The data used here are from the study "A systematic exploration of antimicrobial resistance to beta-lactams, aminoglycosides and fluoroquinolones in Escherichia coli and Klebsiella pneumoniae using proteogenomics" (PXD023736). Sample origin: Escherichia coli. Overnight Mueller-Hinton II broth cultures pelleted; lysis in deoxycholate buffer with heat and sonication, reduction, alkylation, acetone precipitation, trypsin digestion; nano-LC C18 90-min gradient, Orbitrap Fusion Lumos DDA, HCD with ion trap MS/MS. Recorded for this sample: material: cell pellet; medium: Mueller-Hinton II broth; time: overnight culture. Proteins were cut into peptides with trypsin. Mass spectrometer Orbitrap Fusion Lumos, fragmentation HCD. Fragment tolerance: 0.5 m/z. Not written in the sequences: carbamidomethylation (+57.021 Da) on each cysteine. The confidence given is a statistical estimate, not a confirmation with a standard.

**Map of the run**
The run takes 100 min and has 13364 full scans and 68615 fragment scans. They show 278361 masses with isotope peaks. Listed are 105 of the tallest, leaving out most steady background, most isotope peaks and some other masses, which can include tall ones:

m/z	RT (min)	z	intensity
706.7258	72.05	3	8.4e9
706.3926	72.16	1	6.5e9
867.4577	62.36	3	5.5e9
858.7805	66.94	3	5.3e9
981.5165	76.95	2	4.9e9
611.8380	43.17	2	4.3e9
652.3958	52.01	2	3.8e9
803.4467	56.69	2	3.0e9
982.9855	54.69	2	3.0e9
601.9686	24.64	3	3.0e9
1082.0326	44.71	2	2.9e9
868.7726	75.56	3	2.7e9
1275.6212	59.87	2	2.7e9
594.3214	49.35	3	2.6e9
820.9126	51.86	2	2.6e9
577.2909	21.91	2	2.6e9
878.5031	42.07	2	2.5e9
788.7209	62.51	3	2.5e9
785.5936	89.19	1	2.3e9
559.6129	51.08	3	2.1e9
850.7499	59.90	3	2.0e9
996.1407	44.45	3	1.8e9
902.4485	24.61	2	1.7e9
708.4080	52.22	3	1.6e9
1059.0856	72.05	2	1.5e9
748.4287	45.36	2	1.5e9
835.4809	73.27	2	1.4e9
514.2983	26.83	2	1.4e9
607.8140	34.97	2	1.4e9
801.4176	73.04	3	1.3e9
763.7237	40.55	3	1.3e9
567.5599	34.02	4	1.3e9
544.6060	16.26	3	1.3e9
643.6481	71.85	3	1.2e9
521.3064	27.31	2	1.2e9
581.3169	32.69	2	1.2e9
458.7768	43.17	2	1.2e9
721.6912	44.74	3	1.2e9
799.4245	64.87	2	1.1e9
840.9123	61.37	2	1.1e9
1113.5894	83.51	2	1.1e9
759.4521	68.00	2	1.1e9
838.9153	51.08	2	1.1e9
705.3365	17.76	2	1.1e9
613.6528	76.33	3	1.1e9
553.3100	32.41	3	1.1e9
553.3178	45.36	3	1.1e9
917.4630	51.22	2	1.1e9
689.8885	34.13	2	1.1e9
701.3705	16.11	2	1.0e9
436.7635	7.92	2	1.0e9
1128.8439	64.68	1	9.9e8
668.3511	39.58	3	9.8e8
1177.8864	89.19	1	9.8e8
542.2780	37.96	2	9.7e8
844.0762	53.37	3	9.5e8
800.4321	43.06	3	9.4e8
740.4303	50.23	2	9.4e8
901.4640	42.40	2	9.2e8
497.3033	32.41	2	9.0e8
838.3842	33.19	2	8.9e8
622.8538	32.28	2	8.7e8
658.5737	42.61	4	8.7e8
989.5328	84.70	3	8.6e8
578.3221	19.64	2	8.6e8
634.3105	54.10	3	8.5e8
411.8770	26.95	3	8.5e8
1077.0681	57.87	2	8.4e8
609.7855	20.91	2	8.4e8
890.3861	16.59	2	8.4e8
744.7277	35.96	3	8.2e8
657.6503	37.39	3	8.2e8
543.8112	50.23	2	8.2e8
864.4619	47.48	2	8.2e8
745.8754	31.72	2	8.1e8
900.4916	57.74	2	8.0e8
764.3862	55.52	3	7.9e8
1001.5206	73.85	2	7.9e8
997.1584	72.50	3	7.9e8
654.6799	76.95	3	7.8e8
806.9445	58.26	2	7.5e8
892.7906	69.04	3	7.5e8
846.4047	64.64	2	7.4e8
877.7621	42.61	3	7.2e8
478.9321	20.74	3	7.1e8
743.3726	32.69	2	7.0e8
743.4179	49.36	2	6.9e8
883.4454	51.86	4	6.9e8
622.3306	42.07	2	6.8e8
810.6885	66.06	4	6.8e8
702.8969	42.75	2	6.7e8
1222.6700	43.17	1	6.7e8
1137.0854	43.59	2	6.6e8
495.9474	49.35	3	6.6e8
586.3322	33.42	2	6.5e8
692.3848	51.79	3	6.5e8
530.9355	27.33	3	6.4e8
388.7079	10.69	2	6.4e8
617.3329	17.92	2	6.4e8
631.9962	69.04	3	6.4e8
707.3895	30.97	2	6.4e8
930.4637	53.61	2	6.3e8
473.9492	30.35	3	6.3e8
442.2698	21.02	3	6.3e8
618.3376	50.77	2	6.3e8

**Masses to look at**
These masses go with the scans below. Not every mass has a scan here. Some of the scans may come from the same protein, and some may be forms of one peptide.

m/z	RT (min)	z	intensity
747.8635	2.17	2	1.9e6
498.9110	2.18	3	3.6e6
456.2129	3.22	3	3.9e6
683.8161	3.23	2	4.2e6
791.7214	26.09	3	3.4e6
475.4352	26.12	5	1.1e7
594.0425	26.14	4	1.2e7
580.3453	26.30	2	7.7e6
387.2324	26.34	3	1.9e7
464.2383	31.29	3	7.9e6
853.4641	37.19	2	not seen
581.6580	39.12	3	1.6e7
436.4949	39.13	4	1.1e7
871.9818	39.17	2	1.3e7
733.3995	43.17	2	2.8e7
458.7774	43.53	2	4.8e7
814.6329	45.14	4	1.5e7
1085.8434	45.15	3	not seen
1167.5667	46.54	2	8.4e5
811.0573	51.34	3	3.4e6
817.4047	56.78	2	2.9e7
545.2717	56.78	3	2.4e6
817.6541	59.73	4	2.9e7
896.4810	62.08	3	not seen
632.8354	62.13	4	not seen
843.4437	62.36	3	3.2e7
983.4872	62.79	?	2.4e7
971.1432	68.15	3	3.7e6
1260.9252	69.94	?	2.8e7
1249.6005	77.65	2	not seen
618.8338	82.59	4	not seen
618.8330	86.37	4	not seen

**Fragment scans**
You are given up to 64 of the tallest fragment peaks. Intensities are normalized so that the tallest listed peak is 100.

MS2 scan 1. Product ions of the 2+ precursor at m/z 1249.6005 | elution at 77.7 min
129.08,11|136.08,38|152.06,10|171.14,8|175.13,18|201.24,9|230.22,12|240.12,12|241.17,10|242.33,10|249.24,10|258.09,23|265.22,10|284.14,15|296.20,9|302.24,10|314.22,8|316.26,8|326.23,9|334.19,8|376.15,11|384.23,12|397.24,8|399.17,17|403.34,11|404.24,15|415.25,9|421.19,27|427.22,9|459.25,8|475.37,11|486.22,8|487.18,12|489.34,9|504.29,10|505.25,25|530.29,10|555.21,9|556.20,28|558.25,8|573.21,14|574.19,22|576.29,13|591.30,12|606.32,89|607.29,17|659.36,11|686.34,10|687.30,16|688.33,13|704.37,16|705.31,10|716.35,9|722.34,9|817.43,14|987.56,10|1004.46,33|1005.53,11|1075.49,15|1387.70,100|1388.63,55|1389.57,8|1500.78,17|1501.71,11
Hits:
- QEYTSLLYIPSQAPWDMWNR (firm)
Source protein: Chaperone protein HtpG (htpG, P0A6Z5)
Fragment matches:
175.13: y1
475.37: y3
606.32: y4
1004.46: y7
1075.49: y8
1387.70: y11
1500.78: y12
258.09: b2
421.19: b3
722.34: b6
240.12: b2-H2O
404.24: b3-NH3
504.29: b4-H2O
505.25: b4-NH3
591.30: b5-H2O
704.37: b6-H2O
817.43: b7-H2O
230.22: a2
136.08: imm(Y)
607.29: y4 iso1
1005.53: y7 iso1
1388.63: y11 iso1
1501.71: y12 iso1

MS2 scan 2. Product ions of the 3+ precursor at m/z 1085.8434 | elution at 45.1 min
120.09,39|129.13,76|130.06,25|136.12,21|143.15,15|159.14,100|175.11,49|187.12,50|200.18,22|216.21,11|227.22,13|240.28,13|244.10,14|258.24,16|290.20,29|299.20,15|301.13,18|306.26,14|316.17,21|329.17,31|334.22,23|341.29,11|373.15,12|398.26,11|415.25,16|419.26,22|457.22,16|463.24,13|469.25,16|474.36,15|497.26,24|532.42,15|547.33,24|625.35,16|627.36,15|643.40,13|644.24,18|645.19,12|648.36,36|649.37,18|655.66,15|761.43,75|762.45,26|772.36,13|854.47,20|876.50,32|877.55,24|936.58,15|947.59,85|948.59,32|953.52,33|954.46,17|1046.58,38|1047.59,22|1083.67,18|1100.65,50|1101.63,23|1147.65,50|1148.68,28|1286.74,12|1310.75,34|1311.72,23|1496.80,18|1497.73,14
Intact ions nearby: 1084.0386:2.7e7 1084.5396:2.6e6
Hits:
- AAGEKPENGVFWESAGEGEYTVADITKEDR (firm)
Source protein: Chaperone protein HtpG (htpG, P0A6Z5)
Fragment matches:
175.11: y1
290.20: y2
419.26: y3
547.33: y4
648.36: y5
761.43: y6
876.50: y7
947.59: y8
474.36: y8++
1046.58: y9
1147.65: y10
1310.75: y11
1496.80: y13
143.15: b2
200.18: b3
329.17: b4
457.22: b5
854.47: b9
953.52: b10
1100.65: b11
1286.74: b12
936.58: b10-NH3
120.09: imm(F)
136.12: imm(Y)
159.14: imm(W)
649.37: y5 iso1
762.45: y6 iso1
948.59: y8 iso1
954.46: b10 iso1
1047.59: y9 iso1
1101.63: b11 iso1
1148.68: y10 iso1
1311.72: y11 iso1
1497.73: y13 iso1

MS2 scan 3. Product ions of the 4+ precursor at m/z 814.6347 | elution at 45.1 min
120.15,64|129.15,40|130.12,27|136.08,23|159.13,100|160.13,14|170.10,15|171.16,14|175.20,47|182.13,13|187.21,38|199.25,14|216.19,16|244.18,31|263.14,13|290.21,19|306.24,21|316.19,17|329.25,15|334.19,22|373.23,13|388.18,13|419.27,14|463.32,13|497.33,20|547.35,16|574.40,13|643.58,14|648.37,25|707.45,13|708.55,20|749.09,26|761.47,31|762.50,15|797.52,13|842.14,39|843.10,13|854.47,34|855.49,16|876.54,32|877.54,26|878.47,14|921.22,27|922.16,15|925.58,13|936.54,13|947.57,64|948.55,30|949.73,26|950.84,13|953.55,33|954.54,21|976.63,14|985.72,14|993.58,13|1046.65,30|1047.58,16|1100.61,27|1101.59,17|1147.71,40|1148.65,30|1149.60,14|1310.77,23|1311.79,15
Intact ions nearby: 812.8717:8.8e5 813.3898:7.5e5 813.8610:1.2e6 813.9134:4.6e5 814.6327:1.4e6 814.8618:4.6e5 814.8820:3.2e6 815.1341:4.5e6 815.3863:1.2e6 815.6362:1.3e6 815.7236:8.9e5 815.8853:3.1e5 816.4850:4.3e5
Same neutral mass as scan 2, in a different charge state and at about the same time. The peaks in common include that scan's y4, y5, y6, y7, y8, y9, y10 and y11.
Hits:
- AAGEKPENGVFWESAGEGEYTVADITKEDR (firm)
Source protein: Chaperone protein HtpG (htpG, P0A6Z5)
Fragment matches:
175.20: y1
290.21: y2
419.27: y3
547.35: y4
648.37: y5
761.47: y6
876.54: y7
947.57: y8
1046.65: y9
1147.71: y10
574.40: y10++
1310.77: y11
749.09: y13++
842.14: y15++
921.22: y17++
985.72: y18++
329.25: b4
797.52: b8
854.47: b9
953.55: b10
1100.61: b11
708.55: b13++
182.13: b3-H2O
936.54: b10-NH3
925.58: a10
976.63: y18-H2O++ or y26+++
120.15: imm(F)
136.08: imm(Y)
159.13: imm(W)
762.50: y6 iso1
855.49: b9 iso1
948.55: y8 iso1
954.54: b10 iso1
1047.58: y9 iso1
1101.59: b11 iso1
1148.65: y10 iso1
1311.79: y11 iso1

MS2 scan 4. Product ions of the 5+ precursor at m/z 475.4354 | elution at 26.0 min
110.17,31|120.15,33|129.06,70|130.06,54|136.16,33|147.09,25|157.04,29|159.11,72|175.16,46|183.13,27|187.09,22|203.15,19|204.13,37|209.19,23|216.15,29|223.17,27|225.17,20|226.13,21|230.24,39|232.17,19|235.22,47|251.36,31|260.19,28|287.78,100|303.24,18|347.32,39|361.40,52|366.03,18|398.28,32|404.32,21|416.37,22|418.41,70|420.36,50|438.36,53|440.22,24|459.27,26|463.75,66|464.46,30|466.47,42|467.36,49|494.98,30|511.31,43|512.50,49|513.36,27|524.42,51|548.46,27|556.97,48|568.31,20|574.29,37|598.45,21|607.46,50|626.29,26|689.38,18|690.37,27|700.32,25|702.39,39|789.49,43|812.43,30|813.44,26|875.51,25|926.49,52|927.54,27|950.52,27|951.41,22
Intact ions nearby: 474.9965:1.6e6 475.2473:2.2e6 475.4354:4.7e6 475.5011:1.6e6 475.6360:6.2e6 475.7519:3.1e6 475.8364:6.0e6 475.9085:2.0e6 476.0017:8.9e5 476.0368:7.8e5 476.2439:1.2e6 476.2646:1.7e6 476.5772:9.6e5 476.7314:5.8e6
Hits:
- HIAHDFNDPLTWSHNRVEGK (firm)
Source protein: Chaperone protein HtpG (htpG, P0A6Z5)
Fragment matches:
147.09: y1
204.13: y2
702.39: y6
926.49: y8
556.97: y9++
607.46: y10++
459.27: b4
230.24: b4++
574.29: b5
287.78: b5++
361.40: b6++
418.41: b7++
950.52: b8
524.42: b9++
512.50: b13+++
129.06: y1-H2O
187.09: y2-NH3
598.45: y10-H2O++
223.17: a2
110.17: imm(H)
120.15: imm(F)
159.11: imm(W)
927.54: y8 iso1

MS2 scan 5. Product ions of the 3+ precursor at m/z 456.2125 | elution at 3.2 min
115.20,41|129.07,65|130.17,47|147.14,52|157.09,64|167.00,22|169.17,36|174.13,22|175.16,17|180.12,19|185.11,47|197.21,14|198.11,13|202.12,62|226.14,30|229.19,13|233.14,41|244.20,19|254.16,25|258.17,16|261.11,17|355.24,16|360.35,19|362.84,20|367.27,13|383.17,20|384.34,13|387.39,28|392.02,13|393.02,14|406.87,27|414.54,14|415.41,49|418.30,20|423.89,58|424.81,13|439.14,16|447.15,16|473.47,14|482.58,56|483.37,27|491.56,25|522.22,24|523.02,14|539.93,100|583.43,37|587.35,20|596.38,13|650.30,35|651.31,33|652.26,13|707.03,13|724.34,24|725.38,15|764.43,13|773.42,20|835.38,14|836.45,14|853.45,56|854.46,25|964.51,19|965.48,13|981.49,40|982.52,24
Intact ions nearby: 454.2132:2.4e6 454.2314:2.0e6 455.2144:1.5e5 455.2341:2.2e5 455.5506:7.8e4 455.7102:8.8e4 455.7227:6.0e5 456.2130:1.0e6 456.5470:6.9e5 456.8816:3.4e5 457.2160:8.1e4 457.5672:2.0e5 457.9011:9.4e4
Hits:
- SNSPQEERYEK (firm)
Source protein: UPF0339 protein YegP (yegP, Q8X7I0)
Fragment matches:
147.14: y1
439.14: y3
724.34: y5
362.84: y5++
853.45: y6
981.49: y7
491.56: y7++
539.93: y8++
360.35: y8+++
583.43: y9++
202.12: b2
129.07: y1-H2O
174.13: a2
261.11: a3
854.46: y6 iso1
982.52: y7 iso1

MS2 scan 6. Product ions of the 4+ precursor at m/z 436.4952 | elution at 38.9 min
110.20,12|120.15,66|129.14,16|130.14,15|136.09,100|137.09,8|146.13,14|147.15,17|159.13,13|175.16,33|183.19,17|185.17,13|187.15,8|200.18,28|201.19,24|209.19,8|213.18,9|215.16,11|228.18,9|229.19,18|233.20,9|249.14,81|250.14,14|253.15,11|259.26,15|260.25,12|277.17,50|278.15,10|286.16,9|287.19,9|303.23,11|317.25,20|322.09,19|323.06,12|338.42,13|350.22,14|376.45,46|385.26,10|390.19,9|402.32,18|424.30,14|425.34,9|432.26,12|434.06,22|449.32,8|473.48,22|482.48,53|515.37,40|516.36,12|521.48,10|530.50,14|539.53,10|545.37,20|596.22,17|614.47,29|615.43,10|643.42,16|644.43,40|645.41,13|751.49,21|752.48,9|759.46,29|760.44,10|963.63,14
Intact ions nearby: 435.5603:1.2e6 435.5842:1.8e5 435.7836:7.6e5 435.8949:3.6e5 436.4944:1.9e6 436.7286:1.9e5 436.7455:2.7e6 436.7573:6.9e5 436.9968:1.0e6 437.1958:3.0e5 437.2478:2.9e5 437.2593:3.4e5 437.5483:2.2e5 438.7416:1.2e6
Hits:
- YIFELNPDHVLVKR (firm)
Source protein: Chaperone protein HtpG (htpG, P0A6Z5)
Fragment matches:
175.16: y1
303.23: y2
402.32: y3
515.37: y4
614.47: y5
751.49: y6
376.45: y6++
434.06: y7++
963.63: y8
482.48: y8++
539.53: y9++
596.22: y10++
277.17: b2
424.30: b3
385.26: y3-NH3
249.14: a2
432.26: precursor-H2O++++
110.20: imm(H)
120.15: imm(F)
136.09: imm(Y)
516.36: y4 iso1
615.43: y5 iso1
752.48: y6 iso1

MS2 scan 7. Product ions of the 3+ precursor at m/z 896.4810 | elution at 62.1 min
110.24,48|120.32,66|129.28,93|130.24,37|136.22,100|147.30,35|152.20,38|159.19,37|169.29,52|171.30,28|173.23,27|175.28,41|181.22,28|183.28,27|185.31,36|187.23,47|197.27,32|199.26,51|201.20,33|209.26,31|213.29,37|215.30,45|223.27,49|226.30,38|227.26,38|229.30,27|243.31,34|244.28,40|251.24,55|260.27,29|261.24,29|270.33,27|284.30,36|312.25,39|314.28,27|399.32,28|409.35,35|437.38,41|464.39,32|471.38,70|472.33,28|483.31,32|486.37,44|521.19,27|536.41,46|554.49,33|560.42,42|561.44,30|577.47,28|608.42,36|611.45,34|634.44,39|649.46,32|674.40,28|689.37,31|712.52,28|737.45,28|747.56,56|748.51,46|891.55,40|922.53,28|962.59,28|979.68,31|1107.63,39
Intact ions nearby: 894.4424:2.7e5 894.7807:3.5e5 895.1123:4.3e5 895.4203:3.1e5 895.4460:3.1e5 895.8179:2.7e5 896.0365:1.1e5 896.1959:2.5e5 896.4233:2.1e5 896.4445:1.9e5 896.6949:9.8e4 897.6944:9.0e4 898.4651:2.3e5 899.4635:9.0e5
Hits:
- HLNVLGLPTILFFDGQGQEHPQAR (good)
Source protein: Thiol:disulfide interchange protein DsbD (dsbD, P58162)
Fragment matches:
175.28: y1
471.38: y4
608.42: y5
737.45: y6
922.53: y8
1107.63: y10
251.24: b2
183.28: b3++
464.39: b4
577.47: b5
634.44: b6
747.56: b7
229.30: y2-NH3
223.27: a2
110.24: imm(H)
120.32: imm(F)
472.33: y4 iso1

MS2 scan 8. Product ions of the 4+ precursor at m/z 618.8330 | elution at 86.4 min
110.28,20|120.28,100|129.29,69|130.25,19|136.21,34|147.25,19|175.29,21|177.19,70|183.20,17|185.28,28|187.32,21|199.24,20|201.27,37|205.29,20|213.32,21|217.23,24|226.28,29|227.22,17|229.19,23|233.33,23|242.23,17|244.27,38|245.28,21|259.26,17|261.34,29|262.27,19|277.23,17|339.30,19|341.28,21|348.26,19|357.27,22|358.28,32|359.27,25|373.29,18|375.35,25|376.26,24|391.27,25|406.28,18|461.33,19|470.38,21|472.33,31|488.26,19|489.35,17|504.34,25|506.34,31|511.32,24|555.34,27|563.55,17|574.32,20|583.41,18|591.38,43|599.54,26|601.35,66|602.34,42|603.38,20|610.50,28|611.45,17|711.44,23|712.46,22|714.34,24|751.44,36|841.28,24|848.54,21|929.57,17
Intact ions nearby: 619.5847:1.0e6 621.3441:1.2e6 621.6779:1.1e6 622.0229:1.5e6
Hits:
- GFQSEVKQLLHLMIHSLYSNK (firm)
Source protein: Chaperone protein HtpG (htpG, P0A6Z5)
Fragment matches:
147.25: y1
261.34: y2
348.26: y3
511.32: y4
711.44: y6
848.54: y7
714.34: y18+++
205.29: b2
177.19: a2
120.28: imm(F)
136.21: imm(Y)

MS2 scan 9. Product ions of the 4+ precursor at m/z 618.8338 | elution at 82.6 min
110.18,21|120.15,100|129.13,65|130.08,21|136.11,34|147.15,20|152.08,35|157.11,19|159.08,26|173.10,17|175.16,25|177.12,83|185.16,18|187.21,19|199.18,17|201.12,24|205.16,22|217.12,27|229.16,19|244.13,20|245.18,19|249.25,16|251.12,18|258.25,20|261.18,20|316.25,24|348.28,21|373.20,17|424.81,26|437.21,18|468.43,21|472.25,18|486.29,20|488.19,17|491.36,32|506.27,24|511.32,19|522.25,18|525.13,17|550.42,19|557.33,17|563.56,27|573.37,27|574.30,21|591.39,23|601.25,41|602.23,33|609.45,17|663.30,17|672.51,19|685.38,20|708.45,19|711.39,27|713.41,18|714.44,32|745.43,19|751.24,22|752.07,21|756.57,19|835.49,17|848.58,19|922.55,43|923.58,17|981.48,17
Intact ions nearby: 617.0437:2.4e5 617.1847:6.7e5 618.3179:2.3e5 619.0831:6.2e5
Same precursor as scan 8, but 4 min earlier. The peaks in common include scan 8's b2, y1, y2, y3, y4, y6, y7 and y18+++.
Hits:
- GFQSEVKQLLHLMIHSLYSNK (firm)
Source protein: Chaperone protein HtpG (htpG, P0A6Z5)
Fragment matches:
147.15: y1
261.18: y2
348.28: y3
511.32: y4
711.39: y6
848.58: y7
424.81: y7++
714.44: y18+++
205.16: b2
756.57: b13++
981.48: b17++
129.13: y1-H2O
244.13: y2-NH3
177.12: a2
110.18: imm(H)
120.15: imm(F)
136.11: imm(Y)

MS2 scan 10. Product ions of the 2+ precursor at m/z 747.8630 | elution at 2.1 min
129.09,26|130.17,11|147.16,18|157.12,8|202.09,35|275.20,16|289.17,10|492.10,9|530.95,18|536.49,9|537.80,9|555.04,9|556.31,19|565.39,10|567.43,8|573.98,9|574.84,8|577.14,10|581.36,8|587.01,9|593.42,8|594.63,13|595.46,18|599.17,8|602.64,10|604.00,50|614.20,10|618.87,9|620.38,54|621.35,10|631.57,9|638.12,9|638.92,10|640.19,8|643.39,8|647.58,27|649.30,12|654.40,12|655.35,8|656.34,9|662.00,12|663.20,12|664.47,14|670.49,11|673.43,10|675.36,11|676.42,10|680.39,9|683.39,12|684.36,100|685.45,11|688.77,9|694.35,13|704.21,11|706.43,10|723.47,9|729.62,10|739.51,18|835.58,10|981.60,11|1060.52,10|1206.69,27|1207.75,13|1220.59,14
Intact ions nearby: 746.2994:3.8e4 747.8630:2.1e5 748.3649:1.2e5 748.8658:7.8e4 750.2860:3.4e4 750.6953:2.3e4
Relative to scan 5, the neutral mass is about 128.10 Da heavier. The peaks in common include scan 5's b2 and y1. Shifted by that mass, divided by the ion's charge: scan 5's y3 to 567.43 (y4 here), y6 to 981.60 (y7 here), y8++ to 604.00 (y9++ here), y9++ to 647.58 (y10++ here).
Hits:
- SNSPQEERYEKK (firm)
Source protein: UPF0339 protein YegP (yegP, Q8X7I0)
Fragment matches:
147.16: y1
275.20: y2
567.43: y4
723.47: y5
981.60: y7
1206.69: y9
604.00: y9++
647.58: y10++
202.09: b2
289.17: b3
643.39: b6
1220.59: b10
129.09: y1-H2O
706.43: y5-NH3
1207.75: y9 iso1

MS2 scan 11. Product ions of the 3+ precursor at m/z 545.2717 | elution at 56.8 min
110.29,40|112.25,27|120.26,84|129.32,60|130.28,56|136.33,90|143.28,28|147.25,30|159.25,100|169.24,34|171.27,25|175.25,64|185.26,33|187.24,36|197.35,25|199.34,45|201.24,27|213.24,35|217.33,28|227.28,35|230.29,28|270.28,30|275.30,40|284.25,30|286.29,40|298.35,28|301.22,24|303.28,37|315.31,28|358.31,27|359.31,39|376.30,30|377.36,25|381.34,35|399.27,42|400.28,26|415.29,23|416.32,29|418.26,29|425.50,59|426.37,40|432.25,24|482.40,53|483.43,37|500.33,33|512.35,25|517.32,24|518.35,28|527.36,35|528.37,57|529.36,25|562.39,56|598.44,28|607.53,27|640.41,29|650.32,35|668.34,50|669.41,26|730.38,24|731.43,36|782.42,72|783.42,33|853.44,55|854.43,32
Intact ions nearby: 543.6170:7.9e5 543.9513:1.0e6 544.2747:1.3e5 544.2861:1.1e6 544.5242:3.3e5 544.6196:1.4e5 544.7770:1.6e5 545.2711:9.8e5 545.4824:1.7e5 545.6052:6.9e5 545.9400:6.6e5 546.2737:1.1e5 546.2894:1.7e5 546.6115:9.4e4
Hits:
- TPAPDWLAGYWQTK (firm)
Source protein: Uncharacterized lipoprotein YedD (yedD, P31063)
Fragment matches:
147.25: y1
376.30: y3
562.39: y4
782.42: y6
853.44: y7
270.28: b3
668.34: b6
230.29: y2-H2O
650.32: b6-H2O
171.27: a2
640.41: a6
159.25: imm(W)
669.41: b6 iso1
783.42: y6 iso1
854.43: y7 iso1

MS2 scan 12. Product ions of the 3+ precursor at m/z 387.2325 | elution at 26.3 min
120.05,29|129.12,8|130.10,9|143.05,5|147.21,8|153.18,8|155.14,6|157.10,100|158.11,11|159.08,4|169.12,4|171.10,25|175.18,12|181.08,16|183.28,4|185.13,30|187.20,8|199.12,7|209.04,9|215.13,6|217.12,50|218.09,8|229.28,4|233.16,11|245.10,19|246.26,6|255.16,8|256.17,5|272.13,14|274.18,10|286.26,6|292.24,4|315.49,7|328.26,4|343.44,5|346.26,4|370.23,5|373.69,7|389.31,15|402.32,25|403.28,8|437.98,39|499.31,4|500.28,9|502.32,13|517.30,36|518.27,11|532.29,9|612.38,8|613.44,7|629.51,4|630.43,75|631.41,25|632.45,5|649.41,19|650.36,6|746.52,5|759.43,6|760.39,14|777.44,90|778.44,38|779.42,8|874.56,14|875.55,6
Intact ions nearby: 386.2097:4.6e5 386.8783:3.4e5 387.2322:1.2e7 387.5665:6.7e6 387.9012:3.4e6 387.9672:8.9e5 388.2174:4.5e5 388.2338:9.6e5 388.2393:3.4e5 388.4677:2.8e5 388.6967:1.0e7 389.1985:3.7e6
Hits:
- ALTPFIDRVK (firm)
Source protein: Chaperone protein HtpG (htpG, P0A6Z5)
Fragment matches:
147.21: y1
402.32: y3
517.30: y4
630.43: y5
777.44: y6
389.31: y6++
874.56: y7
437.98: y7++
185.13: b2
286.26: b3
129.12: y1-H2O
130.10: y1-NH3
499.31: y4-H2O
500.28: y4-NH3
612.38: y5-H2O
759.43: y6-H2O
157.10: a2
120.05: imm(F)
403.28: y3 iso1
518.27: y4 iso1
631.41: y5 iso1
778.44: y6 iso1
875.55: y7 iso1

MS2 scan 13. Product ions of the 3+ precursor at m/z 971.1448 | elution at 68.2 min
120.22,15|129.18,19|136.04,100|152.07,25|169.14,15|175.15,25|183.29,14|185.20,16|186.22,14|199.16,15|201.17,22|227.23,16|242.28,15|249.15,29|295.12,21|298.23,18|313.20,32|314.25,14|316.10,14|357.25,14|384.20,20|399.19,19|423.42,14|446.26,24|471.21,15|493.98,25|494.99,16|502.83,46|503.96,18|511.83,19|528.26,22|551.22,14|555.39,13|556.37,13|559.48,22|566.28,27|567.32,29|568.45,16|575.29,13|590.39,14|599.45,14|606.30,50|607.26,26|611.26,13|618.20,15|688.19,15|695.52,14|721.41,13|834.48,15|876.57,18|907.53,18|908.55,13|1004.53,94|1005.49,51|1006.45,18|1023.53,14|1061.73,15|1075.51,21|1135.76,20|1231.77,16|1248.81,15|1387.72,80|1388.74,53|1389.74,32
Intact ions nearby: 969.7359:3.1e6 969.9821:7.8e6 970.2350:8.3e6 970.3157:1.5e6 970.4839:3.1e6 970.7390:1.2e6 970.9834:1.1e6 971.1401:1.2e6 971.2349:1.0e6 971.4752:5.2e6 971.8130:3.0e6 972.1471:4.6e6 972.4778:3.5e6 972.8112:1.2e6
Compared with scan 1, this peptide measures about 413.23 Da heavier. Recurring here: scan 1's y1, y4, y7, y8 and y11. Shifted by that mass: that scan's b3 to 834.48 (b7 here), b6 to 1135.76 (b10 here).
Hits:
- VEGKQEYTSLLYIPSQAPWDMWNR (good)
Source protein: Chaperone protein HtpG (htpG, P0A6Z5)
Fragment matches:
175.15: y1
606.30: y4
721.41: y5
1004.53: y7
502.83: y7++
1075.51: y8
1387.72: y11
834.48: b7
511.83: b9++
1135.76: b10
1248.81: b11
1231.77: b11-NH3
201.17: a2
907.53: y6 or a8
136.04: imm(Y)
607.26: y4 iso1
1005.49: y7 iso1
1388.74: y11 iso1

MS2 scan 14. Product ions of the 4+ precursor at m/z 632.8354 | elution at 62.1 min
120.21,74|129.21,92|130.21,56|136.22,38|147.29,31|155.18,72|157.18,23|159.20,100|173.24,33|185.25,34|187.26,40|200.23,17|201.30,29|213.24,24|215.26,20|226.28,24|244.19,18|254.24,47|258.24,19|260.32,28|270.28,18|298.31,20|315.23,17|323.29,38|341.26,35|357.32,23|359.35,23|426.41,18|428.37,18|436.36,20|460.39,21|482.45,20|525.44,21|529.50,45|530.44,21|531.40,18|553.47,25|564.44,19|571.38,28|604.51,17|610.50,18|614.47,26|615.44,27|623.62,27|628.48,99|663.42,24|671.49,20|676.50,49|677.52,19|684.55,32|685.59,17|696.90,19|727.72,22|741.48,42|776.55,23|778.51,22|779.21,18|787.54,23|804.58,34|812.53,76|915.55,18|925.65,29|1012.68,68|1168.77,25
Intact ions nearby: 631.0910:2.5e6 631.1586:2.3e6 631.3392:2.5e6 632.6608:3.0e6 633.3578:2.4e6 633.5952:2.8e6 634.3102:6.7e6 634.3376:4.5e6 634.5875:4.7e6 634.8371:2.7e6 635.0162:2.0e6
Hits:
- LAKDDAEKYQTFWQQFGLVLK (firm)
Source protein: Chaperone protein HtpG (htpG, P0A6Z5)
Fragment matches:
147.29: y1
260.32: y2
359.35: y3
529.50: y5
676.50: y6
804.58: y7
185.25: b2
428.37: b4
614.47: b6
436.36: b8++
129.21: y1-H2O
341.26: y3-H2O
787.54: y7-NH3
525.44: b5-H2O
623.62: b11-H2O++
157.18: b3++ or a2
628.48: precursor-H2O++++
120.21: imm(F)
136.22: imm(Y)
159.20: imm(W)
530.44: y5 iso1
677.52: y6 iso1

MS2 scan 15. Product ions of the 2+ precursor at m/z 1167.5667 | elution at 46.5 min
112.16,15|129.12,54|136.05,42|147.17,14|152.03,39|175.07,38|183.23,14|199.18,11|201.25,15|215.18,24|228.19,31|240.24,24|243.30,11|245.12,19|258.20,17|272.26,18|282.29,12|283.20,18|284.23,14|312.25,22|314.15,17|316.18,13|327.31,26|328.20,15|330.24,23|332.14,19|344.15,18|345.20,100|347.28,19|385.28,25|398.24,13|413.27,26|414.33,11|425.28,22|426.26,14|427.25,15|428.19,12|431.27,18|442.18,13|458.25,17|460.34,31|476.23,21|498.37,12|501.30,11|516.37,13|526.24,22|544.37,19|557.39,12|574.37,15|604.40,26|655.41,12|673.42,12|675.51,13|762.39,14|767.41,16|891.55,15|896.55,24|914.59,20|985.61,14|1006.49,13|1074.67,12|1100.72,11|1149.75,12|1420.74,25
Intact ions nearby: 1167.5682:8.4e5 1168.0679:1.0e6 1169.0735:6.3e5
Hits:
- VDESLEKLADEVDESAKEAEK (firm)
Source protein: Chaperone protein HtpG (htpG, P0A6Z5)
Fragment matches:
147.17: y1
347.28: y3
476.23: y4
604.40: y5
762.39: y7
891.55: y8
1006.49: y9
1420.74: y13
767.41: y14++
215.18: b2
344.15: b3
431.27: b4
544.37: b5
673.42: b6
914.59: b8
985.61: b9
1100.72: b10
129.12: y1-H2O
258.20: y2-H2O
330.24: y3-NH3
413.27: b4-H2O
526.24: b5-H2O
655.41: b6-H2O
896.55: b8-H2O
316.18: a3
516.37: a5
675.51: y6 or y12++

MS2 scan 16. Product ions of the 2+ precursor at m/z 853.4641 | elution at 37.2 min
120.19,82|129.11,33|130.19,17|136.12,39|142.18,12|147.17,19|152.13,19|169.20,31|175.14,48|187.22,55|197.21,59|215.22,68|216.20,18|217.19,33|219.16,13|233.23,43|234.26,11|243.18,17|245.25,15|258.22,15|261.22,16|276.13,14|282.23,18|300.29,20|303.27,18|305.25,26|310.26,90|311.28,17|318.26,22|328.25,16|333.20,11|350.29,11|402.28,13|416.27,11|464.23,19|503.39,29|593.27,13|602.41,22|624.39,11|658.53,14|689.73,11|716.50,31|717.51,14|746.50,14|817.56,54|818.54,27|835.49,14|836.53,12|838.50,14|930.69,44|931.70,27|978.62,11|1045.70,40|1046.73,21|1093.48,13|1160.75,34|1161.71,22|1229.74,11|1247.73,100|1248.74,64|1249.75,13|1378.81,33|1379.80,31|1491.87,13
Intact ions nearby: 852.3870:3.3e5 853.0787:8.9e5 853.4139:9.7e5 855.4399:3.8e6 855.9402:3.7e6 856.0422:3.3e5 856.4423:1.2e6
Hits:
- LTLMSDDLTNVTVKR (firm)
Source protein: Uncharacterized lipoprotein YedD (yedD, P31063)
Fragment matches:
175.14: y1
303.27: y2
402.28: y3
503.39: y4
602.41: y5
716.50: y6
817.56: y7
930.69: y8
1045.70: y9
1160.75: y10
1247.73: y11
624.39: y11++
1378.81: y12
1491.87: y13
746.50: y13++
215.22: b2
328.25: b3
1229.74: y11-H2O
197.21: b2-H2O
310.26: b3-H2O
187.22: a2
300.29: a3
717.51: y6 iso1
818.54: y7 iso1
931.70: y8 iso1
1046.73: y9 iso1
1161.71: y10 iso1
1248.74: y11 iso1
1379.80: y12 iso1

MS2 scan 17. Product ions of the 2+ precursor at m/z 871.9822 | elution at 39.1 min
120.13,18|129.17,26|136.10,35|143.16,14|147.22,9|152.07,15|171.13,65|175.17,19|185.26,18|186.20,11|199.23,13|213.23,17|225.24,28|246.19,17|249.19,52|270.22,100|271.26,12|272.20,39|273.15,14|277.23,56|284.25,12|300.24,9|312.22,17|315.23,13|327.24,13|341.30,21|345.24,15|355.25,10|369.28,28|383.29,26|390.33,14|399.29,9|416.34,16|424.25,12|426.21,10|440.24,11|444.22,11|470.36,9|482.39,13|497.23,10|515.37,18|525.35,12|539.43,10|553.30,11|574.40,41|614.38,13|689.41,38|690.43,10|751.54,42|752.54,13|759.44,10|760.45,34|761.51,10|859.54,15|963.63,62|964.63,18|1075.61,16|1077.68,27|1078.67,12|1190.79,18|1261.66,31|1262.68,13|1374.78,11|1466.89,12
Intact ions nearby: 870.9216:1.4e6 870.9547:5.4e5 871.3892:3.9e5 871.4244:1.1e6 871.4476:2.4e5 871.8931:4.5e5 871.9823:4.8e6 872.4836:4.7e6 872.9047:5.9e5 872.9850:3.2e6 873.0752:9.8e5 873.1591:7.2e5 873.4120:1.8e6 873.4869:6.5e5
Same neutral mass as scan 6, at another charge and at about the same time. Recurring here: scan 6's b3, y1, y4, y5, y6, y8, y8++ and y9++.
Hits:
- YIFELNPDHVLVKR (firm)
Source protein: Chaperone protein HtpG (htpG, P0A6Z5)
Fragment matches:
175.17: y1
515.37: y4
614.38: y5
751.54: y6
963.63: y8
482.39: y8++
1077.68: y9
539.43: y9++
1190.79: y10
1466.89: y12
277.23: b2
424.25: b3
553.30: b4
859.54: b7-H2O
249.19: a2
525.35: a4
120.13: imm(F)
752.54: y6 iso1
964.63: y8 iso1
1078.67: y9 iso1

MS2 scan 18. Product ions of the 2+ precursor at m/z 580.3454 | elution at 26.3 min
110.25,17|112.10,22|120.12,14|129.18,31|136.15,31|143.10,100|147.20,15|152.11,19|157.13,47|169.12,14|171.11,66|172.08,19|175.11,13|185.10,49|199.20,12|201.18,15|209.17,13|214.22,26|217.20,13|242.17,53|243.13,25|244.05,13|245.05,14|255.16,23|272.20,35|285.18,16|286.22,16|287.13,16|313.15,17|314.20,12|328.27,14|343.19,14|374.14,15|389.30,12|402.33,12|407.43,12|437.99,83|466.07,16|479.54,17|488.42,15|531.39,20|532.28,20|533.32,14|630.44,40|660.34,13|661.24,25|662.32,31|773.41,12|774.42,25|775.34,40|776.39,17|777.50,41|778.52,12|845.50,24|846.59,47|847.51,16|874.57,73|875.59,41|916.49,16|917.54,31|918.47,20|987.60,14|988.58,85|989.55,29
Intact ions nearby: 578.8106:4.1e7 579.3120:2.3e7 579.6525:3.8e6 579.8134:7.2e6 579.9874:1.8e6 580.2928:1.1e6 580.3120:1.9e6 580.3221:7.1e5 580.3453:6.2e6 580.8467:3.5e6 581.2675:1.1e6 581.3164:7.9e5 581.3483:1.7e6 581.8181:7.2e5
Same neutral mass as scan 12, at another charge and at about the same time. Shared peaks include that scan's b2, y1, y3, y5, y6, y6++, y7 and y7++.
Hits:
- ALTPFIDRVK (firm)
Source protein: Chaperone protein HtpG (htpG, P0A6Z5)
Fragment matches:
147.20: y1
402.33: y3
630.44: y5
777.50: y6
389.30: y6++
874.57: y7
437.99: y7++
488.42: y8++
185.10: b2
129.18: y1-H2O
157.13: a2
120.12: imm(F)
778.52: y6 iso1
875.59: y7 iso1

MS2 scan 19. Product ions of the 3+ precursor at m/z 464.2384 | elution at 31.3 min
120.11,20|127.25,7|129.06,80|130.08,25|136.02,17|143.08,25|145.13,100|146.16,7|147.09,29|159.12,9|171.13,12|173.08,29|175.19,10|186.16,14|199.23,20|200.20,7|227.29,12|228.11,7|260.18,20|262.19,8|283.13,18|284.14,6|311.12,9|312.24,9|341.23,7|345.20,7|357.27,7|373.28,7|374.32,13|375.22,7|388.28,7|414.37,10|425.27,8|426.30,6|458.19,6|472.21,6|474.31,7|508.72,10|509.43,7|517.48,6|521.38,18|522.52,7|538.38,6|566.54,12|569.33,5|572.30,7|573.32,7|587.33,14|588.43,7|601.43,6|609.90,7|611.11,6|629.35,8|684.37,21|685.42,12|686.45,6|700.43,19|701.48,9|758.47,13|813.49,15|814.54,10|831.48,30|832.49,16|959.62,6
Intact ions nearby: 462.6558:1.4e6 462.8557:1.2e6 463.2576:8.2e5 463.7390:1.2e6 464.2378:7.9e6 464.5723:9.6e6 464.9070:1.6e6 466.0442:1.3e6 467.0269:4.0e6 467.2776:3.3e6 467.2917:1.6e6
Hits:
- TASN[Deamidated]GKFYFNLK (good)
Source protein: UPF0339 protein YegP (yegP, Q8X7I0)
Fragment matches:
147.09: y1
374.32: y3
521.38: y4
684.37: y5
831.48: y6
959.62: y7
508.72: y8++
609.90: y10++
173.08: b2
129.06: y1-H2O
345.20: b7-H2O++
145.13: a2
260.18: y2 or b3
566.54: y9++ or b10++
120.11: imm(F)
136.02: imm(Y)
522.52: y4 iso1
685.42: y5 iso1
832.49: y6 iso1

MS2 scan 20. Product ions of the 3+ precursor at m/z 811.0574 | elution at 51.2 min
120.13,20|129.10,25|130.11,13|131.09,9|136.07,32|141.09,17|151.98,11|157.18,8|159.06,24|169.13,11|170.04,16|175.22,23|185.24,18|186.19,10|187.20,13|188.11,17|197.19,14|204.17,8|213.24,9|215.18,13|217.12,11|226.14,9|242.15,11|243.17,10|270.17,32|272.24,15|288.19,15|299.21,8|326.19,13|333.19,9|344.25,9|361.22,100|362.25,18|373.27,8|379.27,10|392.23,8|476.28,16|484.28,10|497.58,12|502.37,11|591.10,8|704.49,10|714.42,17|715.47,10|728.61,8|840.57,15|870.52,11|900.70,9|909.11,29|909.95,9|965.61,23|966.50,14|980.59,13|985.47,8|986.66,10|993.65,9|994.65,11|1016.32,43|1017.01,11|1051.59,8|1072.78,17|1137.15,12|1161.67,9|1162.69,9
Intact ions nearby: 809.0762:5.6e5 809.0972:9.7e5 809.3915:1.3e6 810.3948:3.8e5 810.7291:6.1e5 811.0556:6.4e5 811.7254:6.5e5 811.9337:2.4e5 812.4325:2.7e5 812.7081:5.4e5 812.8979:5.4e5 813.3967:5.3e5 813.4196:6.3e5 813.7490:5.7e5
Hits:
- GTEITLHLREGEDEFLDDWR (firm)
Source protein: Chaperone protein HtpG (htpG, P0A6Z5)
Fragment matches:
175.22: y1
361.22: y2
476.28: y3
704.49: y5
980.59: y7
840.57: y13++
909.11: y14++
965.61: y15++
1016.32: y16++
1072.78: y17++
1137.15: y18++
288.19: b3
502.37: b5
157.18: y1-H2O
344.25: y2-NH3
141.09: b2-H2O
270.17: b3-H2O
484.28: b5-H2O
373.27: a4
993.65: a9
120.13: imm(F)
362.25: y2 iso1

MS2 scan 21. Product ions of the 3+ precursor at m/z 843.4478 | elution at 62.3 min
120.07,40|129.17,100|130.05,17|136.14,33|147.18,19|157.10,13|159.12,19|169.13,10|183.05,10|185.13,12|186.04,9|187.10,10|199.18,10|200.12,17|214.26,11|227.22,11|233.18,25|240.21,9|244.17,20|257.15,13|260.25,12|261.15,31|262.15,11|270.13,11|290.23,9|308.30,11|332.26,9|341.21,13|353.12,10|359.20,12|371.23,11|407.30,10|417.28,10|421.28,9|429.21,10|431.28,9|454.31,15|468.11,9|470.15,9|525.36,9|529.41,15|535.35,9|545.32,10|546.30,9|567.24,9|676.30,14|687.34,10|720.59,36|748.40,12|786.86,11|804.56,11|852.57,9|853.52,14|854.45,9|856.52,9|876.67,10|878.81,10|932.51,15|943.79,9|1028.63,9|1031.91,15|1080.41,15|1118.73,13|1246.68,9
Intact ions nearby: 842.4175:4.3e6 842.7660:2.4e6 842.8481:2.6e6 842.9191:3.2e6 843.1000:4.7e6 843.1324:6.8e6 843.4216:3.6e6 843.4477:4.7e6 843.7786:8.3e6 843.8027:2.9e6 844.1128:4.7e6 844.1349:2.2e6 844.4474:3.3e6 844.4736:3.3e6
Same neutral mass as scan 14, at another charge and at about the same time. The peaks in common include that scan's b2, y1, y2, y3, y5, y6 and y7.
Hits:
- LAKDDAEKYQTFWQQFGLVLK (firm)
Source protein: Chaperone protein HtpG (htpG, P0A6Z5)
Fragment matches:
147.18: y1
260.25: y2
359.20: y3
529.41: y5
676.30: y6
804.56: y7
932.51: y8
1118.73: y9
748.40: y12++
185.13: b2
129.17: y1-H2O
341.21: y3-H2O
454.31: y4-H2O
525.36: b5-H2O
853.52: b8-H2O
157.10: a2 or b3++
120.07: imm(F)
136.14: imm(Y)
159.12: imm(W)
854.45: b8-H2O iso1

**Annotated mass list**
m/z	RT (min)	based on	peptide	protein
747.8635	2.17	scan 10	SNSPQEERYEKK	yegP
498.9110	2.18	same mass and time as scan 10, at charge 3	SNSPQEERYEKK	yegP
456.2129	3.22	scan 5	SNSPQEERYEK	yegP
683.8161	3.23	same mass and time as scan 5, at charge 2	SNSPQEERYEK	yegP
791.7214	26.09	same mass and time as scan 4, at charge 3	HIAHDFNDPLTWSHNRVEGK	htpG
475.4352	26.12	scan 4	HIAHDFNDPLTWSHNRVEGK	htpG
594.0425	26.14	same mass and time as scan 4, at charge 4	HIAHDFNDPLTWSHNRVEGK	htpG
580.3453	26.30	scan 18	ALTPFIDRVK	htpG
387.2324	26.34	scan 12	ALTPFIDRVK	htpG
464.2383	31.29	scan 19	TASN[Deamidated]GKFYFNLK	yegP
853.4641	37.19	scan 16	LTLMSDDLTNVTVKR	yedD
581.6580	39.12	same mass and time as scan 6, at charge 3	YIFELNPDHVLVKR	htpG
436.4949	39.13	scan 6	YIFELNPDHVLVKR	htpG
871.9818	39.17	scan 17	YIFELNPDHVLVKR	htpG
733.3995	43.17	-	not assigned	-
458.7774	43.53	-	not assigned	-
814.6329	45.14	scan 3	AAGEKPENGVFWESAGEGEYTVADITKEDR	htpG
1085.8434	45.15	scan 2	AAGEKPENGVFWESAGEGEYTVADITKEDR	htpG
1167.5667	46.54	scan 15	VDESLEKLADEVDESAKEAEK	htpG
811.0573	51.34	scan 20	GTEITLHLREGEDEFLDDWR	htpG
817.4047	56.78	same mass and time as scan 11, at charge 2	TPAPDWLAGYWQTK	yedD
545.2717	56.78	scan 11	TPAPDWLAGYWQTK	yedD
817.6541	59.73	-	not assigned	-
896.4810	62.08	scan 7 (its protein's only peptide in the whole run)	HLNVLGLPTILFFDGQGQEHPQAR	dsbD (rests on one peptide)
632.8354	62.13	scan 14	LAKDDAEKYQTFWQQFGLVLK	htpG
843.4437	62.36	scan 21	LAKDDAEKYQTFWQQFGLVLK	htpG
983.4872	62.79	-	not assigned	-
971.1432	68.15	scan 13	VEGKQEYTSLLYIPSQAPWDMWNR	htpG
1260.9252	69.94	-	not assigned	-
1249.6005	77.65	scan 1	QEYTSLLYIPSQAPWDMWNR	htpG
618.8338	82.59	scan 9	GFQSEVKQLLHLMIHSLYSNK	htpG
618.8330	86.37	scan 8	GFQSEVKQLLHLMIHSLYSNK	htpG

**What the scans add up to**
- Scans 1, 2, 3, 4, 6, 8, 9, 12, 13, 14, 15, 17, 18, 20 and 21: 10 peptides of Chaperone protein HtpG (htpG, P0A6Z5). These scans cover residues 8-28, 143-192, 252-291, 363-383, 486-516 and 566-579 of its 624 residues.
- Scans 5, 10 and 19: 3 peptides of UPF0339 protein YegP (yegP, Q8X7I0). These scans cover residues 48-71 of its 110 residues.
- Scans 11 and 16: 2 peptides of Uncharacterized lipoprotein YedD (yedD, P31063). These scans cover residues 28-41 and 80-94 of its 137 residues.